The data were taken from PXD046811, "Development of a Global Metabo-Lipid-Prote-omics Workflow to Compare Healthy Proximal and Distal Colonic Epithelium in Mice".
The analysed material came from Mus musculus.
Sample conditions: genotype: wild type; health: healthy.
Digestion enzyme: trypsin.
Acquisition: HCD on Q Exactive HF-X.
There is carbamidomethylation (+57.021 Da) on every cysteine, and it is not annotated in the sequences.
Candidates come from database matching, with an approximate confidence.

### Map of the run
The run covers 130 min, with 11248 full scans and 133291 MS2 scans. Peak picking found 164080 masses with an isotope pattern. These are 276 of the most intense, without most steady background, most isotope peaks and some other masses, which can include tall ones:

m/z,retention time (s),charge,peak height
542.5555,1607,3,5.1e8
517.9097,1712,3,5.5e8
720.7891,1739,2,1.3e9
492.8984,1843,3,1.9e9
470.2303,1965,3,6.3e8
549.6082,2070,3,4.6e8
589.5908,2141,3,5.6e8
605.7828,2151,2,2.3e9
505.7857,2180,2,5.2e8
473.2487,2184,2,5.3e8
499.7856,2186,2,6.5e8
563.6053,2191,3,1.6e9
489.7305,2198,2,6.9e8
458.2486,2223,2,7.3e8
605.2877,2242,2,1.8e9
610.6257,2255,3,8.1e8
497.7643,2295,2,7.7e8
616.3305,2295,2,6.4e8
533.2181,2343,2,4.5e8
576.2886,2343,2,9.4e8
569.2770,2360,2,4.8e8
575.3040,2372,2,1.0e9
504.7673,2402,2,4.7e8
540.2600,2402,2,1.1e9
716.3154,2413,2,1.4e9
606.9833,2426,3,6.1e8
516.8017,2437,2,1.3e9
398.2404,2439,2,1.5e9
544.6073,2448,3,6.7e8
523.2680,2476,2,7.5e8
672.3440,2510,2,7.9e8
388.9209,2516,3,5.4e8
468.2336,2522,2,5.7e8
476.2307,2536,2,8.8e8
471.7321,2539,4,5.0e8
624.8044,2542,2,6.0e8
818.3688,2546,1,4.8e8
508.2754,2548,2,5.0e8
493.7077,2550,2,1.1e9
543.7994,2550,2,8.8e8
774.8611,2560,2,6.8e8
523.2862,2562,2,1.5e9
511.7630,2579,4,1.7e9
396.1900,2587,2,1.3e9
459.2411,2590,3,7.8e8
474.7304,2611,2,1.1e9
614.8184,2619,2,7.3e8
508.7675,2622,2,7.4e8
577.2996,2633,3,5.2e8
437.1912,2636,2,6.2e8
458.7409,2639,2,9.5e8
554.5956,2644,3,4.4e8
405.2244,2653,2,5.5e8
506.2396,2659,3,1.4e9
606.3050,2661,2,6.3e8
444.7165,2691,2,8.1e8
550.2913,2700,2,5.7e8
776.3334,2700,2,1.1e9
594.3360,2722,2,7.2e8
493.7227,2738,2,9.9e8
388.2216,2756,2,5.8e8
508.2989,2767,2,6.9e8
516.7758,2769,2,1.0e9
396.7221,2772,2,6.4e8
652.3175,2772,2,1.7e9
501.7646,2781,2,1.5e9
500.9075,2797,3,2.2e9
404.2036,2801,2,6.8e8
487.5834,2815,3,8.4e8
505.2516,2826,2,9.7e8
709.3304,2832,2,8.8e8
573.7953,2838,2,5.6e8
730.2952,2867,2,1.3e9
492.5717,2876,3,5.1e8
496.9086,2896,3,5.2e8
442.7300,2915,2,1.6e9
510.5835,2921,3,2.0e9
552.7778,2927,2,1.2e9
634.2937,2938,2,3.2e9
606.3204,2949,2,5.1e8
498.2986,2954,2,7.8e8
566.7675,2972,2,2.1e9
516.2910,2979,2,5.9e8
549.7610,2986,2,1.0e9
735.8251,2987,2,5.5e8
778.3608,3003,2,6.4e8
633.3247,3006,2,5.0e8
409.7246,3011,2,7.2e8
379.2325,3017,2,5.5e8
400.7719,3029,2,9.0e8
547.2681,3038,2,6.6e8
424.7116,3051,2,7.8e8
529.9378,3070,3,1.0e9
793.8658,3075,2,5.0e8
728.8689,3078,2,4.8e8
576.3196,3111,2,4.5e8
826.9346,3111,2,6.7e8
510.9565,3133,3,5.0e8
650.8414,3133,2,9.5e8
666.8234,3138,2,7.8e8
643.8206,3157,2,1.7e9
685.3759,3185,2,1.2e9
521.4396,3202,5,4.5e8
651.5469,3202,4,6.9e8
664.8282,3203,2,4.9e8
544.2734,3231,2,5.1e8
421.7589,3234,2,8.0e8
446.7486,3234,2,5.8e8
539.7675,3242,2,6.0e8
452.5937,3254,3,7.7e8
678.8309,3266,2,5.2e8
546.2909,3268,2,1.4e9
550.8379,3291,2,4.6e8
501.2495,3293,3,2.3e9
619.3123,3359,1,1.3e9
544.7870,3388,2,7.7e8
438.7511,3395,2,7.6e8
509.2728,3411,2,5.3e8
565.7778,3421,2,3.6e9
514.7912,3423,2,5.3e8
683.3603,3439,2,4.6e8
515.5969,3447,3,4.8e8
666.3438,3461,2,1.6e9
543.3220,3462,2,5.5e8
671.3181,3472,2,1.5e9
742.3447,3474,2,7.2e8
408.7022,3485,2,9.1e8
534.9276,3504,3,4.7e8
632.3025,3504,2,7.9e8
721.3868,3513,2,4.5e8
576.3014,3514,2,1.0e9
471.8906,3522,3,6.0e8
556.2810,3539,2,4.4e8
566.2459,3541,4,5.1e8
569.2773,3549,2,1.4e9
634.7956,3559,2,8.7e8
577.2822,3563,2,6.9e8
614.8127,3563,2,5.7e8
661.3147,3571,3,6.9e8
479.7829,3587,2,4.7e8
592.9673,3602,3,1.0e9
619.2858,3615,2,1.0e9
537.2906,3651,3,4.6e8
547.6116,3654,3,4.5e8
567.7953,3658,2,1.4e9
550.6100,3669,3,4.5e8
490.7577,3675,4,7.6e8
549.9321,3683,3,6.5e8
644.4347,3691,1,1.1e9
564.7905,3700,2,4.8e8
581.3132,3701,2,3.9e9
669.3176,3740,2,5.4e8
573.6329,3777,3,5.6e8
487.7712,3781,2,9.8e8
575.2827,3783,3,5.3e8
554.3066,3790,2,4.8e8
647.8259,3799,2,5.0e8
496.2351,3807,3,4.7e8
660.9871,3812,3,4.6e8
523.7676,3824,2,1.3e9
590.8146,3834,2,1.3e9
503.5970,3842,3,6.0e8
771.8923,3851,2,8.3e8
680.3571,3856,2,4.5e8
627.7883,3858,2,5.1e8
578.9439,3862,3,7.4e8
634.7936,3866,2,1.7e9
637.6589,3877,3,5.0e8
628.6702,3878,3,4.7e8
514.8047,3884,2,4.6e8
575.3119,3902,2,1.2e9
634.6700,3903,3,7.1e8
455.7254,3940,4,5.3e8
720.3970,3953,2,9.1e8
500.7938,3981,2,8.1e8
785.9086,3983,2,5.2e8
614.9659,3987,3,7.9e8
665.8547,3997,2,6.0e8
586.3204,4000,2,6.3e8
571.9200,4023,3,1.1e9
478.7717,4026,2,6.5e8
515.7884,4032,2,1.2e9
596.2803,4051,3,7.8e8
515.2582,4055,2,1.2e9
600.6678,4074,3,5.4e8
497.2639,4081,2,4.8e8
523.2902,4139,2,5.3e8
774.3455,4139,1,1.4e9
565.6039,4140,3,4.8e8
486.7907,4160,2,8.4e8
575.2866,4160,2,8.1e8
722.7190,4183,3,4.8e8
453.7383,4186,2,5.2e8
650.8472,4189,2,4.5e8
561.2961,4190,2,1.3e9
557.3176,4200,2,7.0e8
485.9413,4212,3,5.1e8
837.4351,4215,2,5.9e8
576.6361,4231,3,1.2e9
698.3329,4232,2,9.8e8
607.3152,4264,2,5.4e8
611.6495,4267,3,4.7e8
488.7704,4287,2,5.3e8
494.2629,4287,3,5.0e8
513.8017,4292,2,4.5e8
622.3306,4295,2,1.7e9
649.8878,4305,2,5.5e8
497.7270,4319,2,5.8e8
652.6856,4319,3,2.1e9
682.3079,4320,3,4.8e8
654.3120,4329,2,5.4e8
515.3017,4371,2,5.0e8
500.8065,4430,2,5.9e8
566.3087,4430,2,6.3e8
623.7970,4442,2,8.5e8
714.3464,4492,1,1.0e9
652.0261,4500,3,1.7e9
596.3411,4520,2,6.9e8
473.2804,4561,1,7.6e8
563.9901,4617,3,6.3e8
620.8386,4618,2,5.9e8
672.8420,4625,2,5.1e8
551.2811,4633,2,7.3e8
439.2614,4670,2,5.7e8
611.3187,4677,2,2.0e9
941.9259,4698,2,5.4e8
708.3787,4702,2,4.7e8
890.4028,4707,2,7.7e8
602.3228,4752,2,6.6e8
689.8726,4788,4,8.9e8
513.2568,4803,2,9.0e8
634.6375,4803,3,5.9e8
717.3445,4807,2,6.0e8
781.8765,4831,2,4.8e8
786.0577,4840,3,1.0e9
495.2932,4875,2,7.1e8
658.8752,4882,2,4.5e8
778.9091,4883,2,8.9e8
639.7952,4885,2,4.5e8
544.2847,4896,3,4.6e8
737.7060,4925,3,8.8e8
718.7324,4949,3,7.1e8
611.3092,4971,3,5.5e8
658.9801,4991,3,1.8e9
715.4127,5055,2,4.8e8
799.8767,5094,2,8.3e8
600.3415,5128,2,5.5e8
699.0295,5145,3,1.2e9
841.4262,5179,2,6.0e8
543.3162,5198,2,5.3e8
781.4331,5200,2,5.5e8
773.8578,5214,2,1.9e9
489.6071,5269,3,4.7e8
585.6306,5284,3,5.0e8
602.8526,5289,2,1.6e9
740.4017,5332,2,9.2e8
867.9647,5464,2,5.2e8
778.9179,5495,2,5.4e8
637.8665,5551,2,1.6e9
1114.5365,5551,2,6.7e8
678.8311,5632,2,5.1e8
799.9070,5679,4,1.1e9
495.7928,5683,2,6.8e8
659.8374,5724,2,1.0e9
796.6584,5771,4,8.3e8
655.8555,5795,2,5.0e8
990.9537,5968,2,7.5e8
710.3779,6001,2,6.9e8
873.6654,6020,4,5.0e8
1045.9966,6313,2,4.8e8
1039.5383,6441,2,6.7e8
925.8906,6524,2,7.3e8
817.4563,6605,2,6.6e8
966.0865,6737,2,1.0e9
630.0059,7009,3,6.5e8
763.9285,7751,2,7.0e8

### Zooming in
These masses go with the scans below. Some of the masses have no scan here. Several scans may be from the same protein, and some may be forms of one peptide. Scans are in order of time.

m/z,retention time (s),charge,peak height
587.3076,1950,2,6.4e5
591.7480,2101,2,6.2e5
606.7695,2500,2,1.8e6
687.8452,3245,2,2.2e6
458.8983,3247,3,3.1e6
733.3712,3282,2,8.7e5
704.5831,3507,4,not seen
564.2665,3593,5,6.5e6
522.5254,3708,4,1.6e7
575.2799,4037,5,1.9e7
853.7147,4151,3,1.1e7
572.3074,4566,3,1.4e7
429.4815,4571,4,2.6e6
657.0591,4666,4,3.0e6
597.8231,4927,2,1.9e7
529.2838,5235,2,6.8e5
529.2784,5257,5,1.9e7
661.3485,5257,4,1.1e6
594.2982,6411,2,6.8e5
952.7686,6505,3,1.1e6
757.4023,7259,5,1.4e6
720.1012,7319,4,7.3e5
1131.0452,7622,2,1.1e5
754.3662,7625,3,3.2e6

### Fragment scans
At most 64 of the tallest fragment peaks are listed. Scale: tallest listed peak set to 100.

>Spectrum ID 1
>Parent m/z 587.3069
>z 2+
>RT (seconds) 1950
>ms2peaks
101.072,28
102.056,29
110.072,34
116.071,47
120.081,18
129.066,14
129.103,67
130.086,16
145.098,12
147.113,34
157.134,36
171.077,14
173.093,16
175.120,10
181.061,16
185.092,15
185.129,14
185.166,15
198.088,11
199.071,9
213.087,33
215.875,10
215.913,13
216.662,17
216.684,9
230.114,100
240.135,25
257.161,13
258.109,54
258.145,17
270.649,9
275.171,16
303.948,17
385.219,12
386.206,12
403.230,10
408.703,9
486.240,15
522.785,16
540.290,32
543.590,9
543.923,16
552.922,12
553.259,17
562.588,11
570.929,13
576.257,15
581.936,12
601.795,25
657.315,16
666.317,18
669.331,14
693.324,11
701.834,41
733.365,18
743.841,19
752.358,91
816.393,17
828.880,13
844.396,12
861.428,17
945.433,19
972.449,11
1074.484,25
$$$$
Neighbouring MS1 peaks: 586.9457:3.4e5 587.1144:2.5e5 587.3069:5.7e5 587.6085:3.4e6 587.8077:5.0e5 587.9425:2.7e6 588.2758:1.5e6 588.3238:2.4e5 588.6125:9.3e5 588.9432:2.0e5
Leading candidate: ALQQCGQLQK
ID confidence: 0.55
Other possibilities: ALQQCGLQQK (confidence 0.35)
The peaks leave doubt about the order of one residue pair.
Protein: Kinase suppressor of Ras 1 (Ksr1, Q61097), if the peptide is right
Fragment ions for the leading candidate: immonium Q 101.072 | y1-H2O 129.103 | y1-NH3 130.086 | y1 147.113 | a2 157.134 | b2 185.129 | y2-H2O 257.161 | y2-NH3 258.145 | y2 275.171 | y6 733.365 | y7-NH3 844.396 | y7 861.428 | y8-NH3 972.449

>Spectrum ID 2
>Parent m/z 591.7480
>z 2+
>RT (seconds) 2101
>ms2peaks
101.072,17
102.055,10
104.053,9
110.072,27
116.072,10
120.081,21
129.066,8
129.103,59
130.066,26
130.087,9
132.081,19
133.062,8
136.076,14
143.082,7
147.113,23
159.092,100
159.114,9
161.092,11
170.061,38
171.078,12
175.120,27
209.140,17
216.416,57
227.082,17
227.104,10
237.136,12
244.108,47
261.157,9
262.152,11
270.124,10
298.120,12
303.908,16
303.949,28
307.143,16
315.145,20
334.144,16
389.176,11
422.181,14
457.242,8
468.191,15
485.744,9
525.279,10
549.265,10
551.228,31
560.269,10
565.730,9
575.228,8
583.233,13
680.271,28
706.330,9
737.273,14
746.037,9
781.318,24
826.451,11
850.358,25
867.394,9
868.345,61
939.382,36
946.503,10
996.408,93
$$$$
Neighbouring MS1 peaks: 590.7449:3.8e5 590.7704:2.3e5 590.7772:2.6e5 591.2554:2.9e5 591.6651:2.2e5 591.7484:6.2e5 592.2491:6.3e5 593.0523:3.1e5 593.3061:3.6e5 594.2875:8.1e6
Leading candidate: WGASTEECSR
ID confidence: 0.99
Protein: Kinase suppressor of Ras 1 (Ksr1, Q61097)
Fragment ions: int GA-CO 101.072 | immonium E 102.055 | int GA 129.066 | immonium W 159.092 | y1 175.120 | b2 244.108 | y2 262.152 | b3 315.145 | y3 422.181 | y4 551.228 | prec-NH3²⁺ 583.233 | y5 680.271 | y6 781.318 | y7 868.345 | y8 939.382 | y9 996.408

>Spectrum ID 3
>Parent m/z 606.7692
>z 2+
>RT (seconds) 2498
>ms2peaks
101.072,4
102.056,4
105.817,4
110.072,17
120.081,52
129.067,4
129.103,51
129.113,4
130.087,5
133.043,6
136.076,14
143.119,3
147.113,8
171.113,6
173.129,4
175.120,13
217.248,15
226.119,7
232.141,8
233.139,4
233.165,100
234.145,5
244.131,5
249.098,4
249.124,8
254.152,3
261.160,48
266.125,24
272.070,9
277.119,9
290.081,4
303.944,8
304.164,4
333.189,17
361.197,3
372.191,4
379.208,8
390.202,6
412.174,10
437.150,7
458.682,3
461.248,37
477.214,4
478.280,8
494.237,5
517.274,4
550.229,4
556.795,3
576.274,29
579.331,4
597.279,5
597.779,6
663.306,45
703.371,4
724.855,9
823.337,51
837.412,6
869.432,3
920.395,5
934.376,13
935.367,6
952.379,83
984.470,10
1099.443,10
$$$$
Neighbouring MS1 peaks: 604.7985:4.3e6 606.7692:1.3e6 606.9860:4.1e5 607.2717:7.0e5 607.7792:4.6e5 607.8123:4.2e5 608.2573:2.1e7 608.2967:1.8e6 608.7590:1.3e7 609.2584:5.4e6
Leading candidate: LFECSN[+0.9840]QTGR
ID confidence: 0.98
Protein: Villin-1 (Vil1, Q62468)
Fragment ions: immonium Q 101.072 | immonium E 102.056 | immonium F 120.081 | immonium R 129.113 | immonium C(cam) 133.043 | y1 175.120 | y2 232.141 | a2 233.165 | int FE-CO 249.124 | b2 261.160 | int EC-H2O 272.070 | int FE 277.119 | int EC 290.081 | y3 333.189 | b3-H2O 372.191 | b3 390.202 | y7²⁺ 412.174 | int FEC 437.150 | y4 461.248 | b4 550.229 | y5 576.274 | y6 663.306 | y7 823.337 | y8-H2O 934.376 | y8 952.379 | y9 1099.443

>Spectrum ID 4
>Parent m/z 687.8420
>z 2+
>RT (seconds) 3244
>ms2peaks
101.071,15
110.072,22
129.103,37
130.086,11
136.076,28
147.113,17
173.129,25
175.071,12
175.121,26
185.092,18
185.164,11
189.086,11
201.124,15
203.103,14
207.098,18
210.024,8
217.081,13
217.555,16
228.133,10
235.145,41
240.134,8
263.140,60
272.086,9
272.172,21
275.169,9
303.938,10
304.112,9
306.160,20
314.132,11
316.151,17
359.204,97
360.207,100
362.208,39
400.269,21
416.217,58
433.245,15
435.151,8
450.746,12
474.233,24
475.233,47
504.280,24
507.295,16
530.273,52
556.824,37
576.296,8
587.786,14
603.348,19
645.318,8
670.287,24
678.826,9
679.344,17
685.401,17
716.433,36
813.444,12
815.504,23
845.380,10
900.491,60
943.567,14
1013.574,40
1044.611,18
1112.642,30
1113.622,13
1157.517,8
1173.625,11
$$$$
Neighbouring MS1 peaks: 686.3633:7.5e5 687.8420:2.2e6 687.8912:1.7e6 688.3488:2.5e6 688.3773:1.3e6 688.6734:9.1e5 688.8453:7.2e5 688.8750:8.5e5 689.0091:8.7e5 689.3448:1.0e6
Leading candidate: SIDLDSVCGRPR
ID confidence: 0.99
Protein: Serine protease 32 (Prss32, E9Q409)
Fragment ions: a2 173.129 | y1 175.121 | b2 201.124 | y2 272.172 | b3 316.151 | y7²⁺ 416.217 | y9²⁺ 530.273 | y10²⁺ 587.786

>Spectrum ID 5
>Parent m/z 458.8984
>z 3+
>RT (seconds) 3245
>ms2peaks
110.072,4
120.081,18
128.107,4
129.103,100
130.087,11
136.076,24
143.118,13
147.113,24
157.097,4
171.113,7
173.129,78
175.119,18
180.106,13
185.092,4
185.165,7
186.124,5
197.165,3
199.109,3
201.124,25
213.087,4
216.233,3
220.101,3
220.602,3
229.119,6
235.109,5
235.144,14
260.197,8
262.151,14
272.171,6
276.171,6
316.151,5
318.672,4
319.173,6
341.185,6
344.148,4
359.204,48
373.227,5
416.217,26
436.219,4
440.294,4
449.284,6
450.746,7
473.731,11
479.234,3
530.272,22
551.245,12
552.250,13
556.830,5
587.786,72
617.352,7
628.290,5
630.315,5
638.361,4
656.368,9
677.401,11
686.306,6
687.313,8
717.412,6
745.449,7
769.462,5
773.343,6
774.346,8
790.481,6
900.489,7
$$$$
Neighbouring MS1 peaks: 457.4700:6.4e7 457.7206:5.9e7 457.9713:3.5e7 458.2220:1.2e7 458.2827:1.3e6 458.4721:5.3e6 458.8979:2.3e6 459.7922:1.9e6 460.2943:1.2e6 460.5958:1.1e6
Same neutral mass as scan 4, at another charge and at about the same time. The peaks in common include scan 4's b2, b3, y1, y2, y7²⁺, y9²⁺ and y10²⁺.
Leading candidate: SIDLDSVCGRPR
ID confidence: 0.99
Protein: Serine protease 32 (Prss32, E9Q409)
Fragment ions: a2 173.129 | y1 175.119 | b2 201.124 | y2 272.171 | b3 316.151 | int DLD 344.148 | y7²⁺ 416.217 | y8²⁺ 473.731 | y9²⁺ 530.272 | y10²⁺ 587.786
Apparently also in the isolation window: SGKYDLDFKSPDDPSR [z=4] - y2 262.151 | y3 359.204 | b4 436.219 | b5 551.245 | y6 686.306 | y7 773.343

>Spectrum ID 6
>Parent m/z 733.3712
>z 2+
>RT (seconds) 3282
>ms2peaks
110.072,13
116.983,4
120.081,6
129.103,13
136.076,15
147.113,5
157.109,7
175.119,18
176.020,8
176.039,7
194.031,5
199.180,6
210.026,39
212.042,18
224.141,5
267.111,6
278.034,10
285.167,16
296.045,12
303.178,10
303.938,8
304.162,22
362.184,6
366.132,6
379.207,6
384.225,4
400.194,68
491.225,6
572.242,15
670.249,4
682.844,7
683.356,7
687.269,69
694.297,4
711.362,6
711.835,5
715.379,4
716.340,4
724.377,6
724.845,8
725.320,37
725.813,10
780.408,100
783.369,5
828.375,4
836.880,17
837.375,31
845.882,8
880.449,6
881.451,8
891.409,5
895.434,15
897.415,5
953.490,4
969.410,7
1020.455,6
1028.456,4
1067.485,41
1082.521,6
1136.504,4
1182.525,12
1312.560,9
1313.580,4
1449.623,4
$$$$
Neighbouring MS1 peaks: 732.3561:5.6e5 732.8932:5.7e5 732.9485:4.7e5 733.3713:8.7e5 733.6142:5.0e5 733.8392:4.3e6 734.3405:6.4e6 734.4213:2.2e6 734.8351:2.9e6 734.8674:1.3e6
Leading candidate: TPGKEAVAMESFAK
ID confidence: 0.90
Protein: T-complex protein 1 subunit beta (Cct2, P80314)
Fragment ions: immonium F 120.081 | y1-H2O 129.103 | y1 147.113 | b4 384.225 | y13²⁺ 682.844 | prec-H2O²⁺ 724.377 | y7 783.369 | y9 953.490 | y10 1082.521

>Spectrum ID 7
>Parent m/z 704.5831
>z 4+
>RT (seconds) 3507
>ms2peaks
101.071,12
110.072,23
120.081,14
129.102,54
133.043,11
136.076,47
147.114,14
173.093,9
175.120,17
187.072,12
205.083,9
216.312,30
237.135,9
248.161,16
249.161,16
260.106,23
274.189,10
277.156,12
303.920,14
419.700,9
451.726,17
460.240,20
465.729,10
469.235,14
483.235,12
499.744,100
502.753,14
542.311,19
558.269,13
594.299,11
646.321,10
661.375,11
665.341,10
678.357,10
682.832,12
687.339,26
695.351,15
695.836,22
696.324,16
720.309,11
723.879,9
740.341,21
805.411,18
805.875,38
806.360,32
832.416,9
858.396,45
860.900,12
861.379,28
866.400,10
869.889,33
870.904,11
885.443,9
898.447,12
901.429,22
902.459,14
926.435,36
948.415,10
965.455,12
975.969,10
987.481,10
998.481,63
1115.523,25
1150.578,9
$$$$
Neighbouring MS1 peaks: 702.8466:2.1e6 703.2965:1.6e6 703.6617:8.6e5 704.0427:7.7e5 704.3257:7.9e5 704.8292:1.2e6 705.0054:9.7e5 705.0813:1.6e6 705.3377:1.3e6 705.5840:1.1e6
Leading candidate: KKNGNYCVLQMDQSYKPDENEVR
ID confidence: 0.99
Protein: Bifunctional purine biosynthesis protein ATIC (Atic, Q9CWJ9)
Fragment ions: immonium Q 101.071 | b2²⁺ 129.102 | immonium C(cam) 133.043 | immonium Y 136.076 | y1 175.120 | y2 274.189 | b5 542.311 | b10-H2O²⁺ 594.299 | y5 646.321 | y11²⁺ 682.832 | y12²⁺ 740.341 | y13²⁺ 805.875 | y7 858.396 | y14-H2O²⁺ 860.900 | y14-NH3²⁺ 861.379 | y14²⁺ 869.889 | y15²⁺ 926.435 | y16²⁺ 975.969

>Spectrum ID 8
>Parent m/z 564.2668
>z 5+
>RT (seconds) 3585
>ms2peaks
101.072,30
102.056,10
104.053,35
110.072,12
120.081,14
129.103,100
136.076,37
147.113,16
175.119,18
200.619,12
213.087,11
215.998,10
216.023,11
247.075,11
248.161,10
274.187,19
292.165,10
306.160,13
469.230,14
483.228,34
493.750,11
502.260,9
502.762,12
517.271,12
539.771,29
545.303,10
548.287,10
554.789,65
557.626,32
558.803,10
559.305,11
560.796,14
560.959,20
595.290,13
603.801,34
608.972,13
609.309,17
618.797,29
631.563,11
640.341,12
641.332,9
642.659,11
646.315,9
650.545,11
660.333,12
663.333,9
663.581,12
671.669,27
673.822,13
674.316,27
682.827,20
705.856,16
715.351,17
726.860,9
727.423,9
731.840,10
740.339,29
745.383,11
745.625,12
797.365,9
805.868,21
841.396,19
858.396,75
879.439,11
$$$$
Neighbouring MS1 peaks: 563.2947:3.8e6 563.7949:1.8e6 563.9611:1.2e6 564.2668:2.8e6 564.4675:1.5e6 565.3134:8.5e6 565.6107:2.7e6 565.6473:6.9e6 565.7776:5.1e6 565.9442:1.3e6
Leading candidate: KKN[+0.9840]GNYCVLQMDQSYKPDENEVR isolated at M+1
ID confidence: 0.75
Other possibilities: KKNGN[+0.9840]YCVLQMDQSYKPDENEVR isolated at M+1 (confidence 0.15)
Protein: Bifunctional purine biosynthesis protein ATIC (Atic, Q9CWJ9)
Fragment ions for the leading candidate: immonium Q 101.072 | immonium E 102.056 | immonium M 104.053 | b2²⁺ 129.103 | immonium Y 136.076 | y1 175.119 | int PD 213.087 | int MD 247.075 | y2 274.187 | int YK 292.165 | b8²⁺ 483.228 | y8²⁺ 493.750 | y4 517.271 | b9²⁺ 539.771 | b10-NH3²⁺ 595.290 | b10²⁺ 603.801 | y10²⁺ 618.797 | y5 646.315 | y11-H2O²⁺ 673.822 | y11-NH3²⁺ 674.316 | y11²⁺ 682.827 | y12²⁺ 740.339 | y7 858.396

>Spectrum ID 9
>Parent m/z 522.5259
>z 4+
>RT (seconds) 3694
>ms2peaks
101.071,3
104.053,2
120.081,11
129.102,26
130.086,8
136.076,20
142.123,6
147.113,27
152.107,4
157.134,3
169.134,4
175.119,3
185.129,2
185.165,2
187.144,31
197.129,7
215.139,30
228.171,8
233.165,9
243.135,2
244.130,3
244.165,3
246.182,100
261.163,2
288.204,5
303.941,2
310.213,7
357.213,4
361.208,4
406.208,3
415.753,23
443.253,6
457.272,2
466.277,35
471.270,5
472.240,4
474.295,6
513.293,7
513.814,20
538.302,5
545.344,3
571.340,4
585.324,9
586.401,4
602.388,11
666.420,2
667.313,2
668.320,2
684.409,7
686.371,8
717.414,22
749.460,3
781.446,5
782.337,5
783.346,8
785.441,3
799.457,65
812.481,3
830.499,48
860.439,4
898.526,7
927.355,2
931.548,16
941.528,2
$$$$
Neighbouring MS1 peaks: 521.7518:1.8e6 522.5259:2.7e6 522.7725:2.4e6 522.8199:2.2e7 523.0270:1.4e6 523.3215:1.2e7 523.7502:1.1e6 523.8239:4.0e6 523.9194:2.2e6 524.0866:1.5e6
Leading candidate: YGMNPHQTPAQLYTLKPK
ID confidence: 0.60
Protein: Bifunctional purine biosynthesis protein ATIC (Atic, Q9CWJ9), if the peptide is right
Fragment ions: immonium Q 101.071 | immonium M 104.053 | y1-H2O 129.102 | y1-NH3 130.086 | immonium Y 136.076 | y1 147.113 | y2 244.165 | y10-NH3²⁺ 571.340 | y5 586.401 | y6 749.460
Apparently also in the isolation window: LTLDKLDVK [z=2] - b2 215.139 | y2 246.182 | y3 361.208 | b4 443.253 | y4 474.295 | y5 602.388 | y6 717.414 | b7 799.457 | y7 830.499 | b8 898.526 | y8 931.548

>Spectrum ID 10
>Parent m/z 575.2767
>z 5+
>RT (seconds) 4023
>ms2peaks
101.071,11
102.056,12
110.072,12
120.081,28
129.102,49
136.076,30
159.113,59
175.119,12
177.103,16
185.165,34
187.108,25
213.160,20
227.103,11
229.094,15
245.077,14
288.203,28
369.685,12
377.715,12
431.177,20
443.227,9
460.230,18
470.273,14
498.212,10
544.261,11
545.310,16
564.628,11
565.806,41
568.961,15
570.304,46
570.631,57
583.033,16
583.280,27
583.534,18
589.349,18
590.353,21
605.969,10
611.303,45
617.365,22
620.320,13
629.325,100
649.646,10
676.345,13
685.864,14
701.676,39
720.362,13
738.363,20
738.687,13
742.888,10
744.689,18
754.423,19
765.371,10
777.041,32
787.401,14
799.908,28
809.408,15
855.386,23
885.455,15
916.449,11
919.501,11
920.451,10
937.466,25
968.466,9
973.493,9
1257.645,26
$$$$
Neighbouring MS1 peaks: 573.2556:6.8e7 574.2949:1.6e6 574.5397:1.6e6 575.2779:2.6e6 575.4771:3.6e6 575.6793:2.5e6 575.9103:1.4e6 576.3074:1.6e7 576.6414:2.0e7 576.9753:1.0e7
Leading candidate: SVEDLPEGVDPSRKEEHLSTEDFTR
ID confidence: 0.90
Protein: Villin-1 (Vil1, Q62468)
Fragment ions: immonium E 102.056 | immonium H 110.072 | immonium F 120.081 | a2 159.113 | y1 175.119 | b2 187.108 | b4 431.177 | b5 544.261 | y15³⁺ 611.303 | y16³⁺ 649.646 | y18³⁺ 701.676 | y19³⁺ 744.689 | y20³⁺ 777.041 | y7 855.386 | y15²⁺ 916.449 | y8 968.466

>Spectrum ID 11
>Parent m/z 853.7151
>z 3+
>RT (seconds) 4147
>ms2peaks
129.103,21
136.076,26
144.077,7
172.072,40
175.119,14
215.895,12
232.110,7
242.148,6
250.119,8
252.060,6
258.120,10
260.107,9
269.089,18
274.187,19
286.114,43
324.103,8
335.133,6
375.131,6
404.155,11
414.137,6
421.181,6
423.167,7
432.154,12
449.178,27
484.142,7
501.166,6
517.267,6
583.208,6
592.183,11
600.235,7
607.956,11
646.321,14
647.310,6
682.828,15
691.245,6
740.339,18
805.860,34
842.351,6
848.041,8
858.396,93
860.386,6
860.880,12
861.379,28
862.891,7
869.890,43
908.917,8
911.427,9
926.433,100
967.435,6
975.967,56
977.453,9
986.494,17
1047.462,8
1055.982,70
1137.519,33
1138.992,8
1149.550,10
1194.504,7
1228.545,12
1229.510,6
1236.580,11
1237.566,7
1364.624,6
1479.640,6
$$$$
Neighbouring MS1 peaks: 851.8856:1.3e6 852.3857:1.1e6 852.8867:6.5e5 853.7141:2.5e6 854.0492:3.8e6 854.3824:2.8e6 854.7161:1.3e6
Against scan 7, this peptide measures about 256.18 Da lighter. Shared peaks include that scan's y5, y7, y11²⁺, y12²⁺, y13²⁺, y14²⁺, y15²⁺ and y16²⁺.
Leading candidate: NGNYCVLQMDQSYKPDENEVR
ID confidence: 0.99
Protein: Bifunctional purine biosynthesis protein ATIC (Atic, Q9CWJ9)
Fragment ions: immonium Y 136.076 | a2 144.077 | b2 172.072 | y1 175.119 | int CV-CO 232.110 | int LQ 242.148 | a3 258.120 | int CV 260.107 | b3-NH3 269.089 | y2 274.187 | b3 286.114 | int YC 324.103 | int GNY 335.133 | int QMD 375.131 | a4 421.181 | int YCV 423.167 | b4-NH3 432.154 | b4 449.178 | b5-NH3 592.183 | y5 646.321 | y11²⁺ 682.828 | b6-NH3 691.245 | y12²⁺ 740.339 | y13²⁺ 805.860 | prec-NH3³⁺ 848.041 | y7 858.396 | y14-H2O²⁺ 860.880 | y14-NH3²⁺ 861.379 | y14²⁺ 869.890 | y15²⁺ 926.433 | y16²⁺ 975.967 | y8 986.494 | y17-NH3²⁺ 1047.462 | y17²⁺ 1055.982 | y18²⁺ 1137.519 | y9 1149.550 | y10 1236.580

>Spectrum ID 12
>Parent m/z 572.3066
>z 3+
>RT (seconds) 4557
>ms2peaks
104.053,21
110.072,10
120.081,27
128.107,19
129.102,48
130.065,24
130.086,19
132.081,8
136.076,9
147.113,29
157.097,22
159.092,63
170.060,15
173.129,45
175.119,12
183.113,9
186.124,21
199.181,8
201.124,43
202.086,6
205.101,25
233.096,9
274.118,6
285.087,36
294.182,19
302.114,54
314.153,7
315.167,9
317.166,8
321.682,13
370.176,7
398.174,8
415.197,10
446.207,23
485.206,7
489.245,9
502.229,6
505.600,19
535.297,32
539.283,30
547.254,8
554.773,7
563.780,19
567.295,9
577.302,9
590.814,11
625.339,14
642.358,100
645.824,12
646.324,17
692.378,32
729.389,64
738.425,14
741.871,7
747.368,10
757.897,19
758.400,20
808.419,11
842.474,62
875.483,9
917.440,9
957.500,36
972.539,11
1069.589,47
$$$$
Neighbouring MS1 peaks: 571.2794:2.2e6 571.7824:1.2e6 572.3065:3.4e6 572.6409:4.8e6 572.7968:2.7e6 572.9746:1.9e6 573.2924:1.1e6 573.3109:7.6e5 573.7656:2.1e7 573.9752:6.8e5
Leading candidate: VTMGKEPPHLMSIFK
ID confidence: 0.99
Protein: Villin-1 (Vil1, Q62468)
Fragment ions: immonium M 104.053 | immonium H 110.072 | immonium F 120.081 | y1-H2O 129.102 | y1-NH3 130.086 | y1 147.113 | a2 173.129 | b2-H2O 183.113 | b2 201.124 | y2 294.182 | b3-H2O 314.153 | int GKE 315.167 | int MGK 317.166 | int MGKE 446.207 | b9²⁺ 489.245 | y13³⁺ 505.600 | y9²⁺ 535.297 | y14³⁺ 539.283 | y10-H2O²⁺ 590.814 | y5 625.339 | b12-H2O²⁺ 645.824 | b6 646.324 | y12²⁺ 692.378 | y6 738.425 | y13²⁺ 757.897 | y13²⁺+i 758.400 | y14²⁺ 808.419 | y7 875.483 | y8 972.539 | y9 1069.589

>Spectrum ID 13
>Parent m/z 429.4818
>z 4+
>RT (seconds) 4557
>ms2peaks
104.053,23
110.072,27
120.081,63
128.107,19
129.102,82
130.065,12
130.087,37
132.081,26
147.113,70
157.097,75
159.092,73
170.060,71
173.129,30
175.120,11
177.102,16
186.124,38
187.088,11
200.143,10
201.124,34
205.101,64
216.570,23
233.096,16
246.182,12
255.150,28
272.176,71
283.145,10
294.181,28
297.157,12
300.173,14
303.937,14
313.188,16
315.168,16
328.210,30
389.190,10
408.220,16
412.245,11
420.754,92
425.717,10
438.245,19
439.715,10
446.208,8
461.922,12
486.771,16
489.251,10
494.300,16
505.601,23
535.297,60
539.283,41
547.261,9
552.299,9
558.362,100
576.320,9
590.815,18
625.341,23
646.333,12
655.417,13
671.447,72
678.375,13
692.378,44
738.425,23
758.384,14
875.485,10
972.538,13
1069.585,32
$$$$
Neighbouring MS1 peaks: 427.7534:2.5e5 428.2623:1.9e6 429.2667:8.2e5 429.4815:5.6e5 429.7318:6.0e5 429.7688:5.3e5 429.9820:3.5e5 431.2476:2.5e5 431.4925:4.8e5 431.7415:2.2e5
Same neutral mass as scan 12, at another charge and at about the same time. Recurring here: scan 12's y6, y7, y8, y9, y9²⁺, y12²⁺, y13³⁺ and y14³⁺.
Leading candidate: VTMGKEPPHLMSIFK
ID confidence: 0.99
Protein: Villin-1 (Vil1, Q62468)
Fragment ions: immonium M 104.053 | immonium H 110.072 | immonium F 120.081 | y1-H2O 129.102 | y1-NH3 130.087 | y1 147.113 | a2 173.129 | b2 201.124 | y2 294.181 | int GKE-H2O 297.157 | int GKE 315.168 | b4 389.190 | y7²⁺ 438.245 | int MGKE 446.208 | y12³⁺ 461.922 | y8²⁺ 486.771 | b9²⁺ 489.251 | y4 494.300 | y13³⁺ 505.601 | y9²⁺ 535.297 | y14³⁺ 539.283 | y10-H2O²⁺ 590.815 | y5 625.341 | b6 646.333 | y12²⁺ 692.378 | y6 738.425 | y7 875.485 | y8 972.538 | y9 1069.585

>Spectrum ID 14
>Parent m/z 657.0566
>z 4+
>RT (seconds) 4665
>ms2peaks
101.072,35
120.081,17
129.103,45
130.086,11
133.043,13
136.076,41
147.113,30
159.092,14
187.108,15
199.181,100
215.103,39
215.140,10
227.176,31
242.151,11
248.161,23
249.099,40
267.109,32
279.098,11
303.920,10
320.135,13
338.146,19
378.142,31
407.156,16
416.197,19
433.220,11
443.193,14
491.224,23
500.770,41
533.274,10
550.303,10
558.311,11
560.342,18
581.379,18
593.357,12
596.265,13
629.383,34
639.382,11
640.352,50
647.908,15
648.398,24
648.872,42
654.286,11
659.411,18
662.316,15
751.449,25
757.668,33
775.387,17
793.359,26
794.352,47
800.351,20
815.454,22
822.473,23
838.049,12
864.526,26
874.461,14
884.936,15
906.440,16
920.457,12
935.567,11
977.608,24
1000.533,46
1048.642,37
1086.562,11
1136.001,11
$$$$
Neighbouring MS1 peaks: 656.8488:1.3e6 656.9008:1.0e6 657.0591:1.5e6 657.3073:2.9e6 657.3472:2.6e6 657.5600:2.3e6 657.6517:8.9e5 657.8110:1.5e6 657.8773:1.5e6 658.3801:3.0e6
Leading candidate: LLQAETERLEGWCCQMDKETK
ID confidence: 0.90
Protein: Disks large-associated protein 4 (Dlgap4, B1AZP2)
Fragment ions: immonium Q 101.072 | y1-H2O 129.103 | y1-NH3 130.086 | immonium C(cam) 133.043 | y1 147.113 | immonium W 159.092 | a2 199.181 | b2 227.176 | y2 248.161 | y18³⁺ 757.668 | b19³⁺ 793.359 | y19³⁺ 800.351 | y20³⁺ 838.049 | y18²⁺ 1136.001
Apparently also in the isolation window: EHALLAYTLGVK [z=2] - b2 267.109 | b3 338.146 | y8 864.526 | y9 977.608 | y10 1048.642

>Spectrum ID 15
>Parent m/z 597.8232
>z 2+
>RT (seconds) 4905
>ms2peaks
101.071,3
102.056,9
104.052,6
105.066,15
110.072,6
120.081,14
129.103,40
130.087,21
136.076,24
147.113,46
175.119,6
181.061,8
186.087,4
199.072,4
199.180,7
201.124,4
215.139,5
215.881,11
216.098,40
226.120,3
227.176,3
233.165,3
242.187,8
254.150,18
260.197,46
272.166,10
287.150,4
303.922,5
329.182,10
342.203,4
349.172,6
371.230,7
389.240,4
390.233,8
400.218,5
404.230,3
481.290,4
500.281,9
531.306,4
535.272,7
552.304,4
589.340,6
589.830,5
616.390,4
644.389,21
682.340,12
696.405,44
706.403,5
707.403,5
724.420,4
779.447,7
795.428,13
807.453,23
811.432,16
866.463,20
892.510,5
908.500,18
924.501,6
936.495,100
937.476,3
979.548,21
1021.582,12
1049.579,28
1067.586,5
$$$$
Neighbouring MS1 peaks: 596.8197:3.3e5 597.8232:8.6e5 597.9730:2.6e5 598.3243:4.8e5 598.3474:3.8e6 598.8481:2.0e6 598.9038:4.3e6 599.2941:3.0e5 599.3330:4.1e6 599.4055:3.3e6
Leading candidate: SQLALFSVSDK
ID confidence: 0.99
Protein: Bifunctional purine biosynthesis protein ATIC (Atic, Q9CWJ9)
Fragment ions: immonium Q 101.071 | immonium F 120.081 | y1-H2O 129.103 | y1-NH3 130.087 | y1 147.113 | b2-NH3 199.072 | b2 216.098 | b3 329.182 | y3 349.172 | b4 400.218 | y5 535.272 | y6 682.340 | y7 795.428 | y8 866.463 | y9 979.548

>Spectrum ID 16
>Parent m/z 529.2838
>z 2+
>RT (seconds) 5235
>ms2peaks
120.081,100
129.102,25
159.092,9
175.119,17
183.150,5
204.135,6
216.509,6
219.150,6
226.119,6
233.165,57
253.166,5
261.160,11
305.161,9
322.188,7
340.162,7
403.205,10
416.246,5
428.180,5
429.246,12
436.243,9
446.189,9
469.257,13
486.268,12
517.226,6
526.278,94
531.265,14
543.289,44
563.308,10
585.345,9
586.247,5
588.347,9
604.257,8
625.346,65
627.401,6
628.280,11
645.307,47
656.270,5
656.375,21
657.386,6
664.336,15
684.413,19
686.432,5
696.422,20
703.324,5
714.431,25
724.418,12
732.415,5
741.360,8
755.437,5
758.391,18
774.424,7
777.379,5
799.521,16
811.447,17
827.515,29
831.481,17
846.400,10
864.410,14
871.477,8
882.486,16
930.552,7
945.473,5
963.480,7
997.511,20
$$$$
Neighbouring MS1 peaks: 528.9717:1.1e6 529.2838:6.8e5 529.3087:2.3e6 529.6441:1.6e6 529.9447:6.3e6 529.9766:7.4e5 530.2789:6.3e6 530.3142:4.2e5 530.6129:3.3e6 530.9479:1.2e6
Leading candidate: WPWQVSVR
ID confidence: 0.90
Protein: Serine protease 32 (Prss32, E9Q409)
Fragment ions: immonium W 159.092 | y1 175.119 | y7²⁺ 436.243 | y5 588.347 | y6 774.424 | y7 871.477
Apparently also in the isolation window: FISDKDASVVGFFR [z=3] - b2 261.160 | y2 322.188 | y3 469.257 | y4 526.278 | y5 625.346 | y6 724.418 | b7 777.379 | y7 811.447 | b8 864.410 | y8 882.486 | b9 963.480 | y9 997.511

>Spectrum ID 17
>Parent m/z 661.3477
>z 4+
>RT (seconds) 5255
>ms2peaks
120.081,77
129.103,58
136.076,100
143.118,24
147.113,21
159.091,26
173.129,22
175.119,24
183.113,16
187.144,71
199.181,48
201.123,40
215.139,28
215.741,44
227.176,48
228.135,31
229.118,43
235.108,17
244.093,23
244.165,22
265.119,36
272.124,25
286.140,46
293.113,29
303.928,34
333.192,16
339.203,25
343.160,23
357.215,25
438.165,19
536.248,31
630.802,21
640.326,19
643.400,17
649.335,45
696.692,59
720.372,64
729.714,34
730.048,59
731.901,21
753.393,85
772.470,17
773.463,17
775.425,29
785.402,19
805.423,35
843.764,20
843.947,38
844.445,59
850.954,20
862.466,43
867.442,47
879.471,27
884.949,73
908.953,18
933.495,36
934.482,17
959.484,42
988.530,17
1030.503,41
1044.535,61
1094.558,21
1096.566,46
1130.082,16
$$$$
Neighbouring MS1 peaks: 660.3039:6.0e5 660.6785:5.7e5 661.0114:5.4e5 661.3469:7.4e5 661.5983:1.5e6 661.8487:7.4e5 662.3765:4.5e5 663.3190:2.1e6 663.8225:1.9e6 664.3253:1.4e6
Leading candidate: IDGVAVGLCAHSPYLRPFTLHYR
ID confidence: 0.99
Protein: Uridine diphosphate glucose pyrophosphatase NUDT14 (Nudt14, Q9D142)
Fragment ions: immonium F 120.081 | immonium Y 136.076 | y1 175.119 | a2 201.123 | int GVA 228.135 | b2 229.118 | int DGV 272.124 | b3 286.140 | int DGVA 343.160 | y17³⁺ 696.692 | y18³⁺ 729.714 | y18³⁺+i 730.048 | y11²⁺ 731.901 | y19³⁺ 753.393 | y12²⁺ 775.425 | y21³⁺ 805.423 | y22³⁺ 843.764 | y13²⁺ 843.947 | y13²⁺+i 844.445 | b9-H2O 867.442 | y14²⁺ 879.471 | y7 933.495 | y15²⁺ 959.484 | y17²⁺ 1044.535
Apparently also in the isolation window: EYYFAITMER [z=2] - b2 293.113 | y4 536.248 | y5 649.335 | y6 720.372 | y8 1030.503

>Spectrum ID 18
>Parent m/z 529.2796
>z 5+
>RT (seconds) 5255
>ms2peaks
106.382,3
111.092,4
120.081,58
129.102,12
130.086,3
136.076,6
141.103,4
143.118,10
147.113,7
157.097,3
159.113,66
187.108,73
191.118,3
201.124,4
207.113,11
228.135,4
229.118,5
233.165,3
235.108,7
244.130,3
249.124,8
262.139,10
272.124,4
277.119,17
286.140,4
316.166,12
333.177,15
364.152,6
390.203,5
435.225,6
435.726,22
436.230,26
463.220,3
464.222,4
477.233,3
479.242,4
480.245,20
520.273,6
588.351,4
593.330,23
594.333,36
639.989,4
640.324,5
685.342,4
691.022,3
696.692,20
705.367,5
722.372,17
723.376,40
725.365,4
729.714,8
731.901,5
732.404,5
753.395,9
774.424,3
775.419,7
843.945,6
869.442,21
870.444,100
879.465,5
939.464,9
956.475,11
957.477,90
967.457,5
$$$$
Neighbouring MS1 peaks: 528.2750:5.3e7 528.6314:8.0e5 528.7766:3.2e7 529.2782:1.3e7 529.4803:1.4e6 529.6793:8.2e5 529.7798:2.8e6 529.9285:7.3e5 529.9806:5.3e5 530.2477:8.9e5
The same neutral mass as scan 17, at another charge and at about the same time. Recurring here: that scan's b3, y11²⁺, y12²⁺, y13²⁺, y14²⁺, y17³⁺, y18³⁺ and y19³⁺.
Leading candidate: IDGVAVGLCAHSPYLRPFTLHYR
ID confidence: 0.99
Protein: Uridine diphosphate glucose pyrophosphatase NUDT14 (Nudt14, Q9D142)
Fragment ions: immonium F 120.081 | immonium Y 136.076 | a2 201.124 | int GVA 228.135 | b2 229.118 | int DGV 272.124 | b3 286.140 | y9-NH3²⁺ 593.330 | y15³⁺ 639.989 | y15³⁺+i 640.324 | y17³⁺ 696.692 | b20³⁺ 723.376 | y18³⁺ 729.714 | y11²⁺ 731.901 | y11²⁺+i 732.404 | y19³⁺ 753.395 | y12²⁺ 775.419 | y13²⁺ 843.945 | y14²⁺ 879.465
Apparently also in the isolation window: VSFELFADK [z=2] - y1 147.113 | b2 187.108 | y2 262.139 | y3 333.177 | b4 463.220 | y4 480.245 | y6 722.372 | y7 869.442 | y8 956.475

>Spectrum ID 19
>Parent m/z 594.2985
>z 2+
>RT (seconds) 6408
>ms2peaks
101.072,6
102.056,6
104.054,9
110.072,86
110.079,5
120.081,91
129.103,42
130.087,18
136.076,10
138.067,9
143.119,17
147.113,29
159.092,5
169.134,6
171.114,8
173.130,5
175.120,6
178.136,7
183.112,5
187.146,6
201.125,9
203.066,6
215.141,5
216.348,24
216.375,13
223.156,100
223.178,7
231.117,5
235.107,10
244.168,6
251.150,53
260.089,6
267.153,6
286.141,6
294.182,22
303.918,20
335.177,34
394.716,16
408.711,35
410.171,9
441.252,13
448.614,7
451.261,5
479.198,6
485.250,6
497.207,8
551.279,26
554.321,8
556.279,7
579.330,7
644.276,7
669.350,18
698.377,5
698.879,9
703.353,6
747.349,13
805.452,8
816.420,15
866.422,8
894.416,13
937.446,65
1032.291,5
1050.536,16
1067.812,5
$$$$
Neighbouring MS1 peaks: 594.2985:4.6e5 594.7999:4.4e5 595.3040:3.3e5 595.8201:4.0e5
Leading candidate: HISFFDFFK
ID confidence: 0.99
Protein: Protein O-glucosyltransferase 2 (Poglut2, Q9JHP7)
Fragment ions: immonium H 110.072 | immonium F 120.081 | y1-H2O 129.103 | y1-NH3 130.087 | y1 147.113 | int IS-CO 173.130 | int IS-H2O 183.112 | int IS 201.125 | a2 223.156 | int SF 235.107 | b2 251.150 | y2 294.182 | int FFD 410.171 | y3 441.252 | b4 485.250 | int SFFD 497.207 | y4 556.279 | y5 703.353 | b6 747.349 | a7 866.422 | b7 894.416 | y7 937.446 | y8 1050.536

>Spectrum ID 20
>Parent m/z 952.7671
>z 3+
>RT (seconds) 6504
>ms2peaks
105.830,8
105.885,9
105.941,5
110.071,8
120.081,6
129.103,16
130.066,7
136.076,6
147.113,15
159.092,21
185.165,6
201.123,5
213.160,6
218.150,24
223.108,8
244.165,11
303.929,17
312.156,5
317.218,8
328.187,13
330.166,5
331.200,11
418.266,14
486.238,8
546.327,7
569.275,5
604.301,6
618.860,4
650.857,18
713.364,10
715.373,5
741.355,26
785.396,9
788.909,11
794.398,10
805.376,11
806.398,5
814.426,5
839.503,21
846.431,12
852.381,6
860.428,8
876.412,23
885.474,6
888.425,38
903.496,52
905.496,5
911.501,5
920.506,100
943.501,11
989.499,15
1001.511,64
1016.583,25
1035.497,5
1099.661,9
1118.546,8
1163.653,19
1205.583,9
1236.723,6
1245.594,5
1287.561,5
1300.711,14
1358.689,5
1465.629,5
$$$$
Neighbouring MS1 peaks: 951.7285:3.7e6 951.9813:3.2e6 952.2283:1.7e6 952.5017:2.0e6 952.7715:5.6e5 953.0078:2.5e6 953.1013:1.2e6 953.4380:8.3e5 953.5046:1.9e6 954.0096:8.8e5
Leading candidate: SYDDLKAELGNSGDWSQ[+0.9840]IADEVMSPK
ID confidence: 0.85
Protein: Villin-1 (Vil1, Q62468)
Fragment ions: y1-H2O 129.103 | immonium Y 136.076 | y1 147.113 | immonium W 159.092 | a2 223.108 | y2 244.165 | y3 331.200 | y9-H2O²⁺ 486.238 | y7 805.376 | y8 876.412 | y9 989.499 | b9 1035.497 | y10 1118.546 | y11 1205.583 | b14 1465.629

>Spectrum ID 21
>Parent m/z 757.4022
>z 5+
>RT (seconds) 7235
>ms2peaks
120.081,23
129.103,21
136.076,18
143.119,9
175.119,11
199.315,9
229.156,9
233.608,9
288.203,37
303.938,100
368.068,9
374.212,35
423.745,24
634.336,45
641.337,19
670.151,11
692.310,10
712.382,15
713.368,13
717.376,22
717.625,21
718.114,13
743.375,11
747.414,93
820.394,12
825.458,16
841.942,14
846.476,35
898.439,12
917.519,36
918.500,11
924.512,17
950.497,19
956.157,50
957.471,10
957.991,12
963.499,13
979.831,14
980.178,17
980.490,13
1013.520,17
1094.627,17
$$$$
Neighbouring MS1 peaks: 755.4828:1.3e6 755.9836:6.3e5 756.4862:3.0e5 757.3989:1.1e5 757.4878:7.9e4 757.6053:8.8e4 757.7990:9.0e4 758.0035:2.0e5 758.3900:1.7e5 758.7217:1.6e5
Leading candidate: RSGVAYIVAPSGSTADKVVIEACDELGIVLAHTDLR
ID confidence: 0.90
Protein: Bifunctional purine biosynthesis protein ATIC (Atic, Q9CWJ9)
Fragment ions: immonium Y 136.076 | y1 175.119 | y2 288.203 | b7²⁺ 374.212 | b8²⁺ 423.745 | b6 634.336 | y5 641.337 | y6 712.382 | b7 747.414 | y7 825.458 | y15²⁺ 841.942 | b8 846.476 | b9 917.519 | y27³⁺ 956.157 | y28³⁺ 979.831 | y10 1094.627

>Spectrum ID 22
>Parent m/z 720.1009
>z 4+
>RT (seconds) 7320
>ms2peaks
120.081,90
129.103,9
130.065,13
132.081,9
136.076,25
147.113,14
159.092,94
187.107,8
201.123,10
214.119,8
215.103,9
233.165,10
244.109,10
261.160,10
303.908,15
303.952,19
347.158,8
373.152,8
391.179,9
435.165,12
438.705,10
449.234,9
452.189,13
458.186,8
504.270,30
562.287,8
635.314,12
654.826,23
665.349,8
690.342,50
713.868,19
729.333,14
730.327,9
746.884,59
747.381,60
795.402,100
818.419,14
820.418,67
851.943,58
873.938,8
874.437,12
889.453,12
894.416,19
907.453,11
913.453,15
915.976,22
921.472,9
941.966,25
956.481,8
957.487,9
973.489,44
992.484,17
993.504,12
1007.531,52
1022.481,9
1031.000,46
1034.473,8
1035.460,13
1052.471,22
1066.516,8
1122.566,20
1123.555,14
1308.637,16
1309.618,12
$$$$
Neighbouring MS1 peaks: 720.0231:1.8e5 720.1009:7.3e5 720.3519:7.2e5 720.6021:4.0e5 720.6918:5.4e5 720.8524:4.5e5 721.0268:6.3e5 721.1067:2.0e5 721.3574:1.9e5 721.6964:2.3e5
Leading candidate: QGHEPPTFTGWFLAWDPFKWSNTK
ID confidence: 0.99
Protein: Villin-1 (Vil1, Q62468)
Fragment ions: immonium F 120.081 | y1-H2O 129.103 | y1 147.113 | immonium W 159.092 | int FL-CO 233.165 | int GW 244.109 | int FL 261.160 | int AWD 373.152 | int GWF 391.179 | b4-NH3 435.165 | b8-H2O²⁺ 438.705 | y4 449.234 | b4 452.189 | y8²⁺ 504.270 | y5 635.314 | y10²⁺ 654.826 | y11²⁺ 690.342 | b7-H2O 729.333 | b7-NH3 730.327 | y12²⁺ 746.884 | y12²⁺+i 747.381 | y13²⁺ 820.418 | b8 894.416 | y14²⁺ 913.453 | y15²⁺ 941.966 | y16²⁺ 992.484 | y8 1007.531 | b10-H2O 1034.473 | b10-NH3 1035.460 | b10 1052.471 | y9 1122.566 | y10 1308.637

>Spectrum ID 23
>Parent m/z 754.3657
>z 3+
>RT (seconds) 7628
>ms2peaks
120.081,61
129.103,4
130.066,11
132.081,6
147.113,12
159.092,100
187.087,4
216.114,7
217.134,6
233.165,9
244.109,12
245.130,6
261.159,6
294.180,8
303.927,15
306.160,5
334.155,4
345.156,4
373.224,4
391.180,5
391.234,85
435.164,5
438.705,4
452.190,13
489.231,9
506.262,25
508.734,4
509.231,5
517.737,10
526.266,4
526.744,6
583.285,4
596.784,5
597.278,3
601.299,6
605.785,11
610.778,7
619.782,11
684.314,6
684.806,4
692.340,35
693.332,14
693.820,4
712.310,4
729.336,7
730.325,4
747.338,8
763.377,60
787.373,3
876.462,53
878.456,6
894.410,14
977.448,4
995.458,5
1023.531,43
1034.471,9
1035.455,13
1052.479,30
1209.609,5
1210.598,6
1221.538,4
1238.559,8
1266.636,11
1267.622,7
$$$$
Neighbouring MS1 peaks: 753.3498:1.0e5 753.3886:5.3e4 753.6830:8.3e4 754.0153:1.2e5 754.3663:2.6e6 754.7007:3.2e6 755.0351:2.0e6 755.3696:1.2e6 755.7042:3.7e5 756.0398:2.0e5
Compared with scan 22, this peptide measures about 616.30 Da lighter. Recurring here: scan 22's b4, b8, b10 and y1. Moved by the same mass: scan 22's y8 to 391.234 (y3 here), y9 to 506.262 (y4 here), y10 to 692.340 (y5 here).
Leading candidate: QGHEPPTFTGWFLAWDPFK
ID confidence: 0.99
Protein: Villin-1 (Vil1, Q62468)
Fragment ions: immonium F 120.081 | y1-H2O 129.103 | y1 147.113 | immonium W 159.092 | int GW-CO 216.114 | int PF-CO 217.134 | int FL-CO 233.165 | int GW 244.109 | int PF 245.130 | int FL 261.159 | y2 294.180 | int WF-CO 306.160 | int WF 334.155 | int TGW 345.156 | y3-H2O 373.224 | y3 391.234 | b4-NH3 435.164 | b8-H2O²⁺ 438.705 | b4 452.190 | y4-NH3 489.231 | y4 506.262 | b10-H2O²⁺ 517.737 | b10²⁺ 526.744 | int PPTFTG 601.299 | b11-H2O²⁺ 610.778 | b11²⁺ 619.782 | b12-H2O²⁺ 684.314 | b12-NH3²⁺ 684.806 | y5 692.340 | b7-H2O 729.336 | b7 747.338 | y6 763.377 | y7 876.462 | b8 894.410 | b9-H2O 977.448 | b9 995.458 | y8 1023.531 | b10-H2O 1034.471 | b10-NH3 1035.455 | b10 1052.479 | y9 1209.609 | b11-NH3 1221.538 | b11 1238.559 | y10 1266.636

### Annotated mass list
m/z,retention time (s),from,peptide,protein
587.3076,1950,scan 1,ALQQCGQLQK (uncertain),"Ksr1, if the peptide is right"
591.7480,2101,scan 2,WGASTEECSR,Ksr1
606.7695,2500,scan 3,LFECSN[+0.9840]QTGR,Vil1
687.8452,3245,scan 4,SIDLDSVCGRPR,Prss32
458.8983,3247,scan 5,SIDLDSVCGRPR,Prss32
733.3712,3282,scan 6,TPGKEAVAMESFAK,Cct2
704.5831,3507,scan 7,KKNGNYCVLQMDQSYKPDENEVR,Atic
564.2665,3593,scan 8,KKN[+0.9840]GNYCVLQMDQSYKPDENEVR isolated at M+1 (uncertain),Atic
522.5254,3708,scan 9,YGMNPHQTPAQLYTLKPK (uncertain),"Atic, if the peptide is right"
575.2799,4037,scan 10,SVEDLPEGVDPSRKEEHLSTEDFTR,Vil1
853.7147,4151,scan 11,NGNYCVLQMDQSYKPDENEVR,Atic
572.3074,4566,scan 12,VTMGKEPPHLMSIFK,Vil1
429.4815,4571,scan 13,VTMGKEPPHLMSIFK,Vil1
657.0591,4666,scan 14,LLQAETERLEGWCCQMDKETK,Dlgap4
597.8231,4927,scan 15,SQLALFSVSDK,Atic
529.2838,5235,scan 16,WPWQVSVR,Prss32
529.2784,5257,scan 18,IDGVAVGLCAHSPYLRPFTLHYR,Nudt14
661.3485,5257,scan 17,IDGVAVGLCAHSPYLRPFTLHYR,Nudt14
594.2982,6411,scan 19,HISFFDFFK,Poglut2
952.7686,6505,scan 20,SYDDLKAELGNSGDWSQ[+0.9840]IADEVMSPK,Vil1
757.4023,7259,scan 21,RSGVAYIVAPSGSTADKVVIEACDELGIVLAHTDLR,Atic
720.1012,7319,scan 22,QGHEPPTFTGWFLAWDPFKWSNTK,Vil1
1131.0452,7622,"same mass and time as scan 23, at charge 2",QGHEPPTFTGWFLAWDPFK,Vil1
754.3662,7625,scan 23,QGHEPPTFTGWFLAWDPFK,Vil1

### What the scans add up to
- Scans 3, 10, 12, 13, 20, 22 and 23: 6 peptides of Villin-1 (Vil1, Q62468). These scans cover residues 479-493, 621-630, 700-749 and 776-800 of its 827 residues.
- Scans 4, 5 and 16: 2 peptides of Serine protease 32 (Prss32, E9Q409). These scans cover residues 38-49 and 65-72 of its 334 residues.
- Scans 7, 8, 11, 15 and 21: 4 peptides of Bifunctional purine biosynthesis protein ATIC (Atic, Q9CWJ9). These scans cover residues 4-14, 357-379 and 553-588 of its 592 residues. Scan 9 may belong here too.